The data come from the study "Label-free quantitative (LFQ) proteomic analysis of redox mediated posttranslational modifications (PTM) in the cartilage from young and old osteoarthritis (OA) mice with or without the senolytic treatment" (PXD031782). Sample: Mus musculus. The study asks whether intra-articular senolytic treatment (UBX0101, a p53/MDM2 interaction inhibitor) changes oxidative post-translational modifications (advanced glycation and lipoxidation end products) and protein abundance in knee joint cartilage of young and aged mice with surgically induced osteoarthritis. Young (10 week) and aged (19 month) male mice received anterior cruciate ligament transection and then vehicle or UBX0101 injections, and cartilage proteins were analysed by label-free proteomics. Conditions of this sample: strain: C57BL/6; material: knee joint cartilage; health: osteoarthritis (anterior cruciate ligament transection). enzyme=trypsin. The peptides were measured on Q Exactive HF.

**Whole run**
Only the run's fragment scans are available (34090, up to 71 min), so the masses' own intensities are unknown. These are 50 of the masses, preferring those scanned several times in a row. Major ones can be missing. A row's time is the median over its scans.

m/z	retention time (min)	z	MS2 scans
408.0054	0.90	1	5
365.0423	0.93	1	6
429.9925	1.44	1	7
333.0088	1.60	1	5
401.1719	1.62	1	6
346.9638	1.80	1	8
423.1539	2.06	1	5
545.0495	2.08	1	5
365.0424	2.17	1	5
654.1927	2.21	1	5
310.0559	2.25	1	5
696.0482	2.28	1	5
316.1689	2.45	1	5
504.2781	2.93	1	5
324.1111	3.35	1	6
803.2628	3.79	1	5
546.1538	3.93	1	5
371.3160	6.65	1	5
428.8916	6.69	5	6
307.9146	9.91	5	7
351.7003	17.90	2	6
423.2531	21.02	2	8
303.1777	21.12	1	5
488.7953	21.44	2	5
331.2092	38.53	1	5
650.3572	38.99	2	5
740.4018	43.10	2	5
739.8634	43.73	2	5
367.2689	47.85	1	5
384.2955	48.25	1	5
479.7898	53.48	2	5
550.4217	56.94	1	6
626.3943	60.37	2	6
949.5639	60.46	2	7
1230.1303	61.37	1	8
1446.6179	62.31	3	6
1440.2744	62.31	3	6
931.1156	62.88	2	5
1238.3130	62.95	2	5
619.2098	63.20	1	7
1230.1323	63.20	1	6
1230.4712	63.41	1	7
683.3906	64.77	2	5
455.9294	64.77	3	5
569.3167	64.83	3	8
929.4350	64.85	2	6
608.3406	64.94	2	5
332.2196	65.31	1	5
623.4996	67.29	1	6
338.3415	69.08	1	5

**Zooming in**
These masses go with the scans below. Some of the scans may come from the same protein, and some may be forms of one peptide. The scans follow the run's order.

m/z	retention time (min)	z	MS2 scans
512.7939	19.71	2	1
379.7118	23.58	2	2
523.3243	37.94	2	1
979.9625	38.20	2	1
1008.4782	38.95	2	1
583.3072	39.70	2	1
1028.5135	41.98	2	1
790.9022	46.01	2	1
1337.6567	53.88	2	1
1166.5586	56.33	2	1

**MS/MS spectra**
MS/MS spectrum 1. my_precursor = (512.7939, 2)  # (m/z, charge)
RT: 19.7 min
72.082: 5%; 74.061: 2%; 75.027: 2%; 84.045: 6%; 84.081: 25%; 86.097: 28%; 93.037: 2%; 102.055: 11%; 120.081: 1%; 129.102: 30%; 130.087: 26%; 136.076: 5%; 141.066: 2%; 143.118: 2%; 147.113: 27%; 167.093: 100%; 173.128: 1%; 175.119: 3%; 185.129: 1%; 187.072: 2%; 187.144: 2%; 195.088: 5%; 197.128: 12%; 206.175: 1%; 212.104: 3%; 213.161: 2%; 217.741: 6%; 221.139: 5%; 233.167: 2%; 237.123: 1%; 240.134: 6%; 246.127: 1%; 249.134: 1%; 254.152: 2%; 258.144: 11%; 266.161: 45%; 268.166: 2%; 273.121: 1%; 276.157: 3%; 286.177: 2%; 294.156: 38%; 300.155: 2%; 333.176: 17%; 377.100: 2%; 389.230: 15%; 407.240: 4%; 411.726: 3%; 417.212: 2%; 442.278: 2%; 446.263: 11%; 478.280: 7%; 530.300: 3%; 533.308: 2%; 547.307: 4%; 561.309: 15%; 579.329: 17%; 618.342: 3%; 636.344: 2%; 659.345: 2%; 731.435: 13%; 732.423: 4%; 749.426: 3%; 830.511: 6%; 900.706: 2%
Candidate: [Carbamidomethyl]-HVLATLGEK
Estimated probability: 0.60
Runners-up: H[Carbamidomethyl]VLATLGEK (0.25)
Protein: Myosin light chain 1/3, skeletal muscle isoform (Myl1, P05977) (or a close relative)
Fragment assignments (first sequence):
- a1+, 167.09
- a2+, 266.16
- b2+, 294.16
- y1-H2O+, 129.10
- imm L/I, 86.10
- y1+, 147.11
- y1-NH3+, 130.09
- imm K-NH3, 84.08
- y3+, 333.18
- b5+, 579.33
- b3-H2O+, 389.23
- b5-H2O+, 561.31
- y7+, 731.44
- y2-H2O+, 258.14
- y4+, 446.26
- imm E, 102.06
- b4+, 478.28
- y8+, 830.51
- imm E-H2O, 84.05
- imm V, 72.08
- b1+, 195.09
- y5+, 547.31
- b3+, 407.24
- y6+, 618.34
- b7+, 749.43
- y2+, 276.16
- int VL, 213.16
- int GE, 187.07
- imm T, 74.06
- int LGE, 300.16
- int LAT-H2O, 268.17
- int LAT, 286.18
- int LA, 185.13

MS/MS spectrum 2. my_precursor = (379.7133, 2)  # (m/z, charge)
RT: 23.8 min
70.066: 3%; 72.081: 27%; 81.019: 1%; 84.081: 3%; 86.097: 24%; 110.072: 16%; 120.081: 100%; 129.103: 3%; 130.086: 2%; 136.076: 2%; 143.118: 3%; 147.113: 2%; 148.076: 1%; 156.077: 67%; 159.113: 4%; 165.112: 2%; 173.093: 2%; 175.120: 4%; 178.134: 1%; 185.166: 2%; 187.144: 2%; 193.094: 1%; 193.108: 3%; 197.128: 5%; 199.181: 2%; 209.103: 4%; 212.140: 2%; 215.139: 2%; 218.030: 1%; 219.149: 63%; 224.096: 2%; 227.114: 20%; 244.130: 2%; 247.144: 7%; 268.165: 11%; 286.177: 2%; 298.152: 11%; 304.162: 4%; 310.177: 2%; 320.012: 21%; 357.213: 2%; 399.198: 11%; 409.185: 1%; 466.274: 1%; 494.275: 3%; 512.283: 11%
Candidate: FVLTAAH
Estimated probability: 0.98
Runners-up: nothing close
Protein: Cathepsin G (Ctsg, P28293) (or a close relative)
Fragment assignments:
- imm F, 120.08
- y1+, 156.08
- a2+, 219.15
- imm V, 72.08
- imm L/I, 86.10
- y2+, 227.11
- imm H, 110.07
- y4+, 399.20
- int LTA-H2O, 268.17
- y5+, 512.28
- y3+, 298.15
- b2+, 247.14
- int LT-H2O, 197.13
- y2-H2O+, 209.10
- y5-H2O+, 494.28
- int LT, 215.14
- int TAA, 244.13
- int LTA, 286.18
- int LTAA, 357.21
- int LT-CO, 187.14
- int TA, 173.09

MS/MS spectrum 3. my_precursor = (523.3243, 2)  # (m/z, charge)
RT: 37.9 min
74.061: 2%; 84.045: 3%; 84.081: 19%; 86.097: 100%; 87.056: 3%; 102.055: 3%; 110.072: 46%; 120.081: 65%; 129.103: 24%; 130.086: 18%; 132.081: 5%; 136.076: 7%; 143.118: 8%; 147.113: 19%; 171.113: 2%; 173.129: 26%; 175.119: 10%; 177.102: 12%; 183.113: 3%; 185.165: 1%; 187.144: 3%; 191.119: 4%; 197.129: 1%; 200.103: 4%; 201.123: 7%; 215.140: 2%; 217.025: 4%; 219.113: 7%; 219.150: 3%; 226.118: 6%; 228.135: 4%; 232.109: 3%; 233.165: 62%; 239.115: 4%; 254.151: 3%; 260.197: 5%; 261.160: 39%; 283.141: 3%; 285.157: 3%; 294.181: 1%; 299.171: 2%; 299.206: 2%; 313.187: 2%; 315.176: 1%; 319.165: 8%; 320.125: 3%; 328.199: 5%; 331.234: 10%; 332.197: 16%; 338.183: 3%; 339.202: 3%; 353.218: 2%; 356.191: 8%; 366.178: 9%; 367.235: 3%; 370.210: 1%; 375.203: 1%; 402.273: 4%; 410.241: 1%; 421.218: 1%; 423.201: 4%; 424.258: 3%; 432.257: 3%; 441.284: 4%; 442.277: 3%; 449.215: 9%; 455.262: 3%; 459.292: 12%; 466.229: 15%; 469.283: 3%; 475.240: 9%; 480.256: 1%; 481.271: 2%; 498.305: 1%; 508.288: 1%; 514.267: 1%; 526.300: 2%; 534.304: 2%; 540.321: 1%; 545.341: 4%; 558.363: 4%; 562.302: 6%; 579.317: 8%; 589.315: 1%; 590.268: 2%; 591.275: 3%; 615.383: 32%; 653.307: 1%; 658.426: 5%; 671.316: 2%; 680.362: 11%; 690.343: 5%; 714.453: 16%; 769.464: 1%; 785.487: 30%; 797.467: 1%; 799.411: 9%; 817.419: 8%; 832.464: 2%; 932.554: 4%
Candidate: IFAVGVGAALK
Estimated probability: 0.99
Runners-up: nothing close
Protein: Collagen, type XXII, alpha 1 (Col22a1, E9Q7P1)
Fragment assignments:
- imm L/I, 86.10
- imm F, 120.08
- a2+, 233.17
- b2+, 261.16
- y7+, 615.38
- y9+, 785.49
- y1-H2O+, 129.10
- imm K-NH3, 84.08
- y1+, 147.11
- y1-NH3+, 130.09
- b3+, 332.20
- y8+, 714.45
- y5+, 459.29
- y3+, 331.23
- int AV-CO, 143.12
- int FA, 219.11
- y2+, 260.20
- int GAA, 200.10
- y4+, 402.27
- int FA-CO, 191.12
- int AVG, 228.14
- y10+, 932.55
- y6+, 558.36
- int GVGA, 285.16
- int VGVG, 313.19
- int VGAA, 299.17
- int AV, 171.11
- int FAVG, 375.20

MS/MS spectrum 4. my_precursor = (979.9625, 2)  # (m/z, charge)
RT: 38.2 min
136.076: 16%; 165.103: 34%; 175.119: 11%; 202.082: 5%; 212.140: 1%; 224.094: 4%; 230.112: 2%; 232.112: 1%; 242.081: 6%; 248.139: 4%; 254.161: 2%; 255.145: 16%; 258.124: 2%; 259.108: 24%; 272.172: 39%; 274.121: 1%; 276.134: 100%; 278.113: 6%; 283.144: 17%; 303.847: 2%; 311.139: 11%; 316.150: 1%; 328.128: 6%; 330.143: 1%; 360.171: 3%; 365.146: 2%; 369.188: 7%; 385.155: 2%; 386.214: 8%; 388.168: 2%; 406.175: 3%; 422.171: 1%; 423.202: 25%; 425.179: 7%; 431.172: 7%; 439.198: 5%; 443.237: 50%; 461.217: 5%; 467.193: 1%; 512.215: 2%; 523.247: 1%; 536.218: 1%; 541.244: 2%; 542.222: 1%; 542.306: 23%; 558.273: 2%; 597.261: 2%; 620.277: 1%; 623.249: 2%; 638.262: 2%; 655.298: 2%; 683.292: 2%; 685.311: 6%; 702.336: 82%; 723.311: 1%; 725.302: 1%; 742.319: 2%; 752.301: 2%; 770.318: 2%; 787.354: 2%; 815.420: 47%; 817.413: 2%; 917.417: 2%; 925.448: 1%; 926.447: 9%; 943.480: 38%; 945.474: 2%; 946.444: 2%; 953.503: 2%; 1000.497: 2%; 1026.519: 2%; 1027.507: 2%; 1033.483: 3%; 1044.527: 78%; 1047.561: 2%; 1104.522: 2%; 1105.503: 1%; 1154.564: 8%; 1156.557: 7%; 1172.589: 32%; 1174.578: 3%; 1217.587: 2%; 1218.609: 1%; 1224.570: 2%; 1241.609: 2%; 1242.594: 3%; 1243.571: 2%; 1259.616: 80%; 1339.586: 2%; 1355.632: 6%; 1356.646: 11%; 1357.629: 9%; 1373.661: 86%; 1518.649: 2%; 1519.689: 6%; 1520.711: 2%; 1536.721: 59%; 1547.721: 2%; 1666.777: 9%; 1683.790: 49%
Candidate: FQFYNSQTQIC[Carbamidomethyl]VGNPR
Estimated probability: 0.99
Runners-up: nothing close
Protein: Cathepsin G (Ctsg, P28293)
Fragment assignments:
- b2+, 276.13
- y12+, 1373.66
- y6+, 702.34
- y11+, 1259.62
- y9+, 1044.53
- y13+, 1536.72
- y4+, 443.24
- y14+, 1683.79
- y7+, 815.42
- y2+, 272.17
- y8+, 943.48
- y10+, 1172.59
- b3+, 423.20
- b2-NH3+, 259.11
- y5+, 542.31
- int FY-CO, 283.14
- y2-NH3+, 255.15
- imm Y, 136.08
- y12-NH3+, 1356.65
- y1+, 175.12
- int FY, 311.14
- y8-NH3+, 926.45
- y14-NH3+, 1666.78
- y3+, 386.21
- y10-H2O+, 1154.56
- y3-NH3+, 369.19
- int C[Carbamidomethyl]VGN, 431.17
- y6-NH3+, 685.31
- y13-NH3+, 1519.69
- int YN, 278.11
- int NS, 202.08
- int QFY, 439.20
- a2+, 248.14
- y11-NH3+, 1242.59
- b3-NH3+, 406.18
- y11-H2O+, 1241.61
- b6-NH3+, 770.32
- int YNS, 365.15
- int QT, 230.11
- int FYNS, 512.22
- b2-H2O+, 258.12
- y9-H2O+, 1026.52
- y2-H2O+, 254.16
- y9-NH3+, 1027.51
- int NSQ, 330.14
- int IC[Carbamidomethyl], 274.12

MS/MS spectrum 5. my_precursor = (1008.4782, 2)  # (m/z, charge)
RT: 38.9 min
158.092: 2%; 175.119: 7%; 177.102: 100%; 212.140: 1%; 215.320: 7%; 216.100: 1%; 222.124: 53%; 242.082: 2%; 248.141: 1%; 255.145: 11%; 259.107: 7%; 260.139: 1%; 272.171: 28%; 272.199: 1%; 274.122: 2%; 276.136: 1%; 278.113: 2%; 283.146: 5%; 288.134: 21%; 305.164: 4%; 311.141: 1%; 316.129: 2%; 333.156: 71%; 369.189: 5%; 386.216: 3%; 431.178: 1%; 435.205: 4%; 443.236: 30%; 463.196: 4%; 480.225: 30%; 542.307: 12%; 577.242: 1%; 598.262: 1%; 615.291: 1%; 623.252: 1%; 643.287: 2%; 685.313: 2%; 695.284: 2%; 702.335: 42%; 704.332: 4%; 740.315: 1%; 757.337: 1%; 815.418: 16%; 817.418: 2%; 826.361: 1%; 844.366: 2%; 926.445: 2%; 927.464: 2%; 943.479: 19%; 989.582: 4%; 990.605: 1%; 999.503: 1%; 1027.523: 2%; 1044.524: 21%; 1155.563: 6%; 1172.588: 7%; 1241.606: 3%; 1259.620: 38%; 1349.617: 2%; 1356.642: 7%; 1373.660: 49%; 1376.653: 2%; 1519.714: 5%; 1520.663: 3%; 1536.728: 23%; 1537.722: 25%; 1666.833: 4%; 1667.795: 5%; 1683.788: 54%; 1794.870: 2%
Relative to scan 4, this peptide measures about 57.03 Da heavier. Shared peaks include that scan's y7+, y8+, y9+, y10+, y11+, y12+, y13+ and y14+. Moved by the same mass: scan 4's b3+ to 480.23.
Candidate: [Carbamidomethyl]-FQFYNSQTQIC[Carbamidomethyl]VGNPR
Estimated probability: 0.60
Runners-up: something else (0.40)
Protein: Cathepsin G (Ctsg, P28293), if the peptide is right
Fragment assignments:
- a1+, 177.10
- b2+, 333.16
- y14+, 1683.79
- y12+, 1373.66
- y6+, 702.34
- y11+, 1259.62
- b3+, 480.23
- y4+, 443.24
- y2+, 272.17
- y13+ M+1, 1537.72
- y13+, 1536.73
- y9+, 1044.52
- y8+, 943.48
- y7+, 815.42
- y5+, 542.31
- y2-NH3+, 255.15
- y10+, 1172.59
- y12-NH3+, 1356.64
- y1+, 175.12
- y10-NH3+, 1155.56
- y13-NH3+, 1519.71
- y3-NH3+, 369.19
- int FY-CO, 283.15
- a2+, 305.16
- b3-NH3+, 463.20
- y3+, 386.22
- y11-H2O+, 1241.61
- int YN, 278.11
- y6-NH3+, 685.31
- b2-NH3+, 316.13
- b6+, 844.37
- y8-NH3+, 926.45
- b4+, 643.29
- int IC[Carbamidomethyl], 274.12
- y1-NH3+, 158.09
- int QF-CO, 248.14
- b5+, 757.34
- int FY, 311.14
- int QF, 276.14
- a4+, 615.29
- int SQ, 216.10
- b6-H2O+, 826.36

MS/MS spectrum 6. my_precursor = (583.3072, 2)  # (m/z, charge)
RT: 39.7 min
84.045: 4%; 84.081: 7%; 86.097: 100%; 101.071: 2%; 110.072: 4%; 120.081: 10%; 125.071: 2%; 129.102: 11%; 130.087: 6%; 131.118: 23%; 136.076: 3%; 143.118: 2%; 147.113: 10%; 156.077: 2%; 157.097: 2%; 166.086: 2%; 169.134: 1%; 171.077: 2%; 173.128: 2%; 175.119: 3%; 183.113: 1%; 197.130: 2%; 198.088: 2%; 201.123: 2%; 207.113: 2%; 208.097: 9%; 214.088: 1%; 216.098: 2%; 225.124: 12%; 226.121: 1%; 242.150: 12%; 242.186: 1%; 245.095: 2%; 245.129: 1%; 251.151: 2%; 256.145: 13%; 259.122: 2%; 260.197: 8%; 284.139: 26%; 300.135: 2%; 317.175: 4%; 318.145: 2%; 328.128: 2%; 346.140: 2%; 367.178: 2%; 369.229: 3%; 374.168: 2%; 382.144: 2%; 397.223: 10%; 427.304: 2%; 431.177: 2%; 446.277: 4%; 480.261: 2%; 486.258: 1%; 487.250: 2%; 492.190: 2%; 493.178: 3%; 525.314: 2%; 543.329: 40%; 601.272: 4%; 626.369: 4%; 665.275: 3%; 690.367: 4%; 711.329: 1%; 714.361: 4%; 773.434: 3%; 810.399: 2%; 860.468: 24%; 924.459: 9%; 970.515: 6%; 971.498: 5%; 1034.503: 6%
Candidate: IQSFM[Oxidation]PWIK
Estimated probability: 0.99
Runners-up: nothing close
Protein: Cathepsin G (Ctsg, P28293)
Fragment assignments:
- imm L/I, 86.10
- y4+, 543.33
- int PW, 284.14
- y7-CH4SO+, 860.47
- int PW-CO, 256.15
- b2+, 242.15
- b2-NH3+, 225.12
- y1-H2O+, 129.10
- int PWI, 397.22
- y1+, 147.11
- imm F, 120.08
- y7+, 924.46
- y2+, 260.20
- imm K-NH3, 84.08
- y1-NH3+, 130.09
- y5-CH4SO+, 626.37
- imm Q-NH3, 84.05
- y3+, 446.28
- y5+, 690.37
- y6-CH4SO+, 773.43
- imm Q, 101.07
- int M[Oxidation]PW, 431.18
- int SFM[Oxidation], 382.14
- int M[Oxidation]P, 245.10
- int QS-H2O, 198.09
- int QS, 216.10
- y2-H2O+, 242.19

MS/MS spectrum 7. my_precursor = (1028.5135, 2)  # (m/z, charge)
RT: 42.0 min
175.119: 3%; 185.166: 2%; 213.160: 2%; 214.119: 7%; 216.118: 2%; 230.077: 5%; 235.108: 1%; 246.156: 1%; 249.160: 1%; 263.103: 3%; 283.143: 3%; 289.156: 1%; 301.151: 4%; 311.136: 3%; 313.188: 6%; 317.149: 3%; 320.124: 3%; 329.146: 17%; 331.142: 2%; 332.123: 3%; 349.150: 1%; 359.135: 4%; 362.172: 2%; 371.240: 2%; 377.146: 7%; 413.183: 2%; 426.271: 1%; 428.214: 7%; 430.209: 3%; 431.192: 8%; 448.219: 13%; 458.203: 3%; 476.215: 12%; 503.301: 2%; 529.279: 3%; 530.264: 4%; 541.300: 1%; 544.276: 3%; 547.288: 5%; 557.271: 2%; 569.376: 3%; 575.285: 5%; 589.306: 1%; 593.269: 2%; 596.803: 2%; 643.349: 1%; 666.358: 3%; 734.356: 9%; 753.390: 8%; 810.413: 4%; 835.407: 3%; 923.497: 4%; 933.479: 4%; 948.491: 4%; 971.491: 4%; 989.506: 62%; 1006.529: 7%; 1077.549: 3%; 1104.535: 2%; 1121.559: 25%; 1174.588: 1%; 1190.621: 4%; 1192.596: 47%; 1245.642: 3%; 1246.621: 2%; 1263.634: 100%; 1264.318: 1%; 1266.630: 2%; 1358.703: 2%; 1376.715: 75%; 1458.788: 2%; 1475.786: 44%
Candidate: unidentified

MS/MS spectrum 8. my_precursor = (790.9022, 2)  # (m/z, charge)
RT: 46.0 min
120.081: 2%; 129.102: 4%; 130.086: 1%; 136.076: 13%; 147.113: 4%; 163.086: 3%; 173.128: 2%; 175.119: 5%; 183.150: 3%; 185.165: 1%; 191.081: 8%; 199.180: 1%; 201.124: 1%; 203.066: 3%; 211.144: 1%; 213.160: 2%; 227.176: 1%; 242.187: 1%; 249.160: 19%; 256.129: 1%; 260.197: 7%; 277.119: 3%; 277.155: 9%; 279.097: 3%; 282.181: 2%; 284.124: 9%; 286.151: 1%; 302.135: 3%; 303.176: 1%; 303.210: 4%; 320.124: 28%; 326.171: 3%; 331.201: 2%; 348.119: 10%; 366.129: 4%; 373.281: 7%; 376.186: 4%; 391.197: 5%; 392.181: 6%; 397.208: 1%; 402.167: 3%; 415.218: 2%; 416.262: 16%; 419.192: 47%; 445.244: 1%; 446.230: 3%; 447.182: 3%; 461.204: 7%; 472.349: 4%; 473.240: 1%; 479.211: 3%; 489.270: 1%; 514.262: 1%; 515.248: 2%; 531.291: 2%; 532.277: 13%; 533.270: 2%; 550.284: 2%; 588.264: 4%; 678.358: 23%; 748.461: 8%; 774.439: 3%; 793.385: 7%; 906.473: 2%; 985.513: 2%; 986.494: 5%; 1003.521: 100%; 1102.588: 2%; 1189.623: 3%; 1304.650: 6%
Candidate: LYDSVPIDFDLQR
Estimated probability: 0.99
Runners-up: nothing close
Protein: Collagen, type XXII, alpha 1 (Col22a1, E9Q7P1)
Fragment assignments:
- y8+, 1003.52
- y5+, 678.36
- a2+, 249.16
- y3+, 416.26
- imm Y, 136.08
- int YDS-H2O, 348.12
- b2+, 277.16
- int DSV-H2O, 284.12
- b4-H2O+, 461.20
- y6+, 793.39
- b3+, 392.18
- y11+, 1304.65
- y1+, 175.12
- y8-NH3+, 986.49
- int PIDFD, 588.26
- int IDF, 376.19
- int YDS, 366.13
- y10+, 1189.62
- b4+, 479.21
- int DSV, 302.14
- int YD, 279.10
- int DS, 203.07
- int PI-CO, 183.15
- int PID, 326.17
- y9+, 1102.59
- y8-H2O+, 985.51
- y7+, 906.47
- y4+, 531.29
- imm F, 120.08
- int PI, 211.14
- int PIDF, 473.24
- y2-NH3+, 286.15
- y4-NH3+, 514.26
- y2+, 303.18

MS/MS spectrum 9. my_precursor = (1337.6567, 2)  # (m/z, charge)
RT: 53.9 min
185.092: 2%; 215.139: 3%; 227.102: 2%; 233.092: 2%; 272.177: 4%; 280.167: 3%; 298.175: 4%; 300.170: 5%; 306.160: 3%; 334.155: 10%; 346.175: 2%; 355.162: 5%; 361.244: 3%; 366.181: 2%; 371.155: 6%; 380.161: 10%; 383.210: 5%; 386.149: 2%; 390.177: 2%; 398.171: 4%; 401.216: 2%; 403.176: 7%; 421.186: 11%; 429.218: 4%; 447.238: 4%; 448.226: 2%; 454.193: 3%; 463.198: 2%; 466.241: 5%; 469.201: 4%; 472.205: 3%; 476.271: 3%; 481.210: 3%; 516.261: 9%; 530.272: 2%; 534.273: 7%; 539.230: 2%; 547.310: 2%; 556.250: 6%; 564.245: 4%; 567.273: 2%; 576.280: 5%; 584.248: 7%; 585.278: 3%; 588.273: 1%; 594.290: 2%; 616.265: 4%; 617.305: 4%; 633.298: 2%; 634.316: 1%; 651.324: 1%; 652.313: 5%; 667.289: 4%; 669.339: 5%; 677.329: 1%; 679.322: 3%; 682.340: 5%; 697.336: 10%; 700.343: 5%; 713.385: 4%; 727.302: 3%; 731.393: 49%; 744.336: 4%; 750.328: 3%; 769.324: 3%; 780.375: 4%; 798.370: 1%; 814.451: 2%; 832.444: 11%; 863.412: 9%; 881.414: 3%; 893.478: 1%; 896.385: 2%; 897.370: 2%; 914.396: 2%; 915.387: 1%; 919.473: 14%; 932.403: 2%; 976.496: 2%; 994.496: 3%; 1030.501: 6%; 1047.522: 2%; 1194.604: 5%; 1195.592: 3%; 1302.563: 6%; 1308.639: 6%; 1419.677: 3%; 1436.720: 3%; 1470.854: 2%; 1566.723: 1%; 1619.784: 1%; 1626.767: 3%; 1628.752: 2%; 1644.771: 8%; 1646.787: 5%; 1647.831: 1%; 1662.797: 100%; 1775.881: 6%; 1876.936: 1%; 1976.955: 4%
Candidate: YSFWLTTIPEQNFQSTPSADTLK
Estimated probability: 0.99
Runners-up: nothing close
Protein: Collagen alpha-2(IV) chain (Col4a2, P08122)
Fragment assignments:
- y15+, 1662.80
- y7+, 731.39
- y9+, 919.47
- y8+, 832.44
- int SFW, 421.19
- b5+, 697.34
- b3-H2O+, 380.16
- int FW, 334.16
- y15-H2O+, 1644.77
- int SFW-H2O, 403.18
- int SFWL, 534.27
- b4+, 584.25
- y16+, 1775.88
- y12+, 1308.64
- int PSAD, 371.16
- y10-NH3+, 1030.50
- int WL, 300.17
- y11+, 1194.60
- a5+, 669.34
- int WLT-H2O, 383.21
- int PEQ, 355.16
- y6-NH3+, 617.31
- int WL-CO, 272.18
- int PEQNFQ, 744.34
- b3+, 398.17
- y7-H2O+, 713.39
- int FWL, 447.24
- b6-H2O+, 780.38
- int PEQN, 469.20
- b8-H2O+, 994.50
- b5-H2O+, 679.32
- y4+, 476.27
- y3+, 361.24
- int FW-CO, 306.16
- y13+, 1436.72
- b7-H2O+, 881.41
- y13-NH3+, 1419.68
- int PSADT, 472.21
- int LT, 215.14
- int PE, 227.10
- y10+, 1047.52
- int WLT, 401.22
- y5+, 547.31
- int QNF, 390.18
- int PS, 185.09
- b2-H2O+, 233.09
- y17+, 1876.94
- b6+, 798.37

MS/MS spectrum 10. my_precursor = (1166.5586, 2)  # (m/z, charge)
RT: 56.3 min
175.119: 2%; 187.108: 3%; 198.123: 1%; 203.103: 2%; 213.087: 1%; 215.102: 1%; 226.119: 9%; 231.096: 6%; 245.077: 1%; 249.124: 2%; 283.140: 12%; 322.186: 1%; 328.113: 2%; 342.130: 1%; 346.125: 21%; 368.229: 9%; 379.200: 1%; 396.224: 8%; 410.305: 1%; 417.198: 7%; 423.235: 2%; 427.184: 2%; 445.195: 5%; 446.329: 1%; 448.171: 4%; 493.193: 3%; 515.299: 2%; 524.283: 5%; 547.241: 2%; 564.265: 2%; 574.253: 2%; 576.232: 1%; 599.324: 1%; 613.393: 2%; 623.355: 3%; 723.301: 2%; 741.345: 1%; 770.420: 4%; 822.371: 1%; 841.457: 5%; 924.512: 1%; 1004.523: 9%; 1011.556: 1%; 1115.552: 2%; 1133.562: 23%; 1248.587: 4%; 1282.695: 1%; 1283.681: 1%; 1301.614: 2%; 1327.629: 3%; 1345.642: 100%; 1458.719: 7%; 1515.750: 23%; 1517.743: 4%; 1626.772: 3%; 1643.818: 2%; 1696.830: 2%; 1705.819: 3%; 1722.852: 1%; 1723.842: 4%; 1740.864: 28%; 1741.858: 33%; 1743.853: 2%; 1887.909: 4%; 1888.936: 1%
Candidate: TEDVFPQGLPDEYAFVTTFR
Estimated probability: 0.99
Runners-up: nothing close
Protein: Collagen, type XXII, alpha 1 (Col22a1, E9Q7P1)
Fragment assignments:
- y11+, 1345.64
- y15+ M+1, 1741.86
- y15+, 1740.86
- y13+, 1515.75
- y9+, 1133.56
- b3+, 346.13
- int PQG, 283.14
- int PQ, 226.12
- y8+, 1004.52
- int PQGL, 396.22
- y12+, 1458.72
- a4+, 417.20
- b2+, 231.10
- y4+, 524.28
- b4+, 445.20
- y7+, 841.46
- y16+, 1887.91
- y10+, 1248.59
- y6+, 770.42
- y15-NH3+, 1723.84
- y5+, 623.36
- y14-NH3+, 1626.77
- int DV-CO, 187.11
- y11-H2O+, 1327.63
- b5-H2O+, 574.25
- y14+, 1643.82
- int PDEYAF, 723.30
- y1+, 175.12
- int TF, 249.12
- y9-H2O+, 1115.55
- b3-H2O+, 328.11
- y3+, 423.24
- a2+, 203.10
- b4-H2O+, 427.18
- int ED, 245.08
- y15-H2O+, 1722.85
- int PQ-CO, 198.12
- y2+, 322.19
- int PDE, 342.13
- b2-H2O+, 213.09
- int DV, 215.10
- int PDEYA, 576.23

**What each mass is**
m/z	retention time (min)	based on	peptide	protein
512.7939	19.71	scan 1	[Carbamidomethyl]-HVLATLGEK (site uncertain)	Myl1 (or a close relative)
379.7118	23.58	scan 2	FVLTAAH	Ctsg (or a close relative)
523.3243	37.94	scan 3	IFAVGVGAALK	Col22a1
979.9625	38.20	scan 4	FQFYNSQTQIC[Carbamidomethyl]VGNPR	Ctsg
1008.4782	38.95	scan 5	[Carbamidomethyl]-FQFYNSQTQIC[Carbamidomethyl]VGNPR (uncertain)	Ctsg, if the peptide is right
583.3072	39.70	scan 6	IQSFM[Oxidation]PWIK	Ctsg
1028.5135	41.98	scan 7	no label	-
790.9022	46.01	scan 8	LYDSVPIDFDLQR	Col22a1
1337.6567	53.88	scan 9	YSFWLTTIPEQNFQSTPSADTLK	Col4a2
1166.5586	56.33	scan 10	TEDVFPQGLPDEYAFVTTFR	Col22a1

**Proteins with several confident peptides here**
- Scans 2, 4 and 6: 3 peptides of Cathepsin G (Ctsg, P28293). These scans cover residues 58-64, 176-191 and 231-239 of its 261 residues. 1 of the peptides could also come from a close relative. Scan 5 may belong here too.
- Scans 3, 8 and 10: 3 peptides of Collagen, type XXII, alpha 1 (Col22a1, E9Q7P1). These scans cover residues 181-191, 290-309 and 417-429 of its 1613 residues.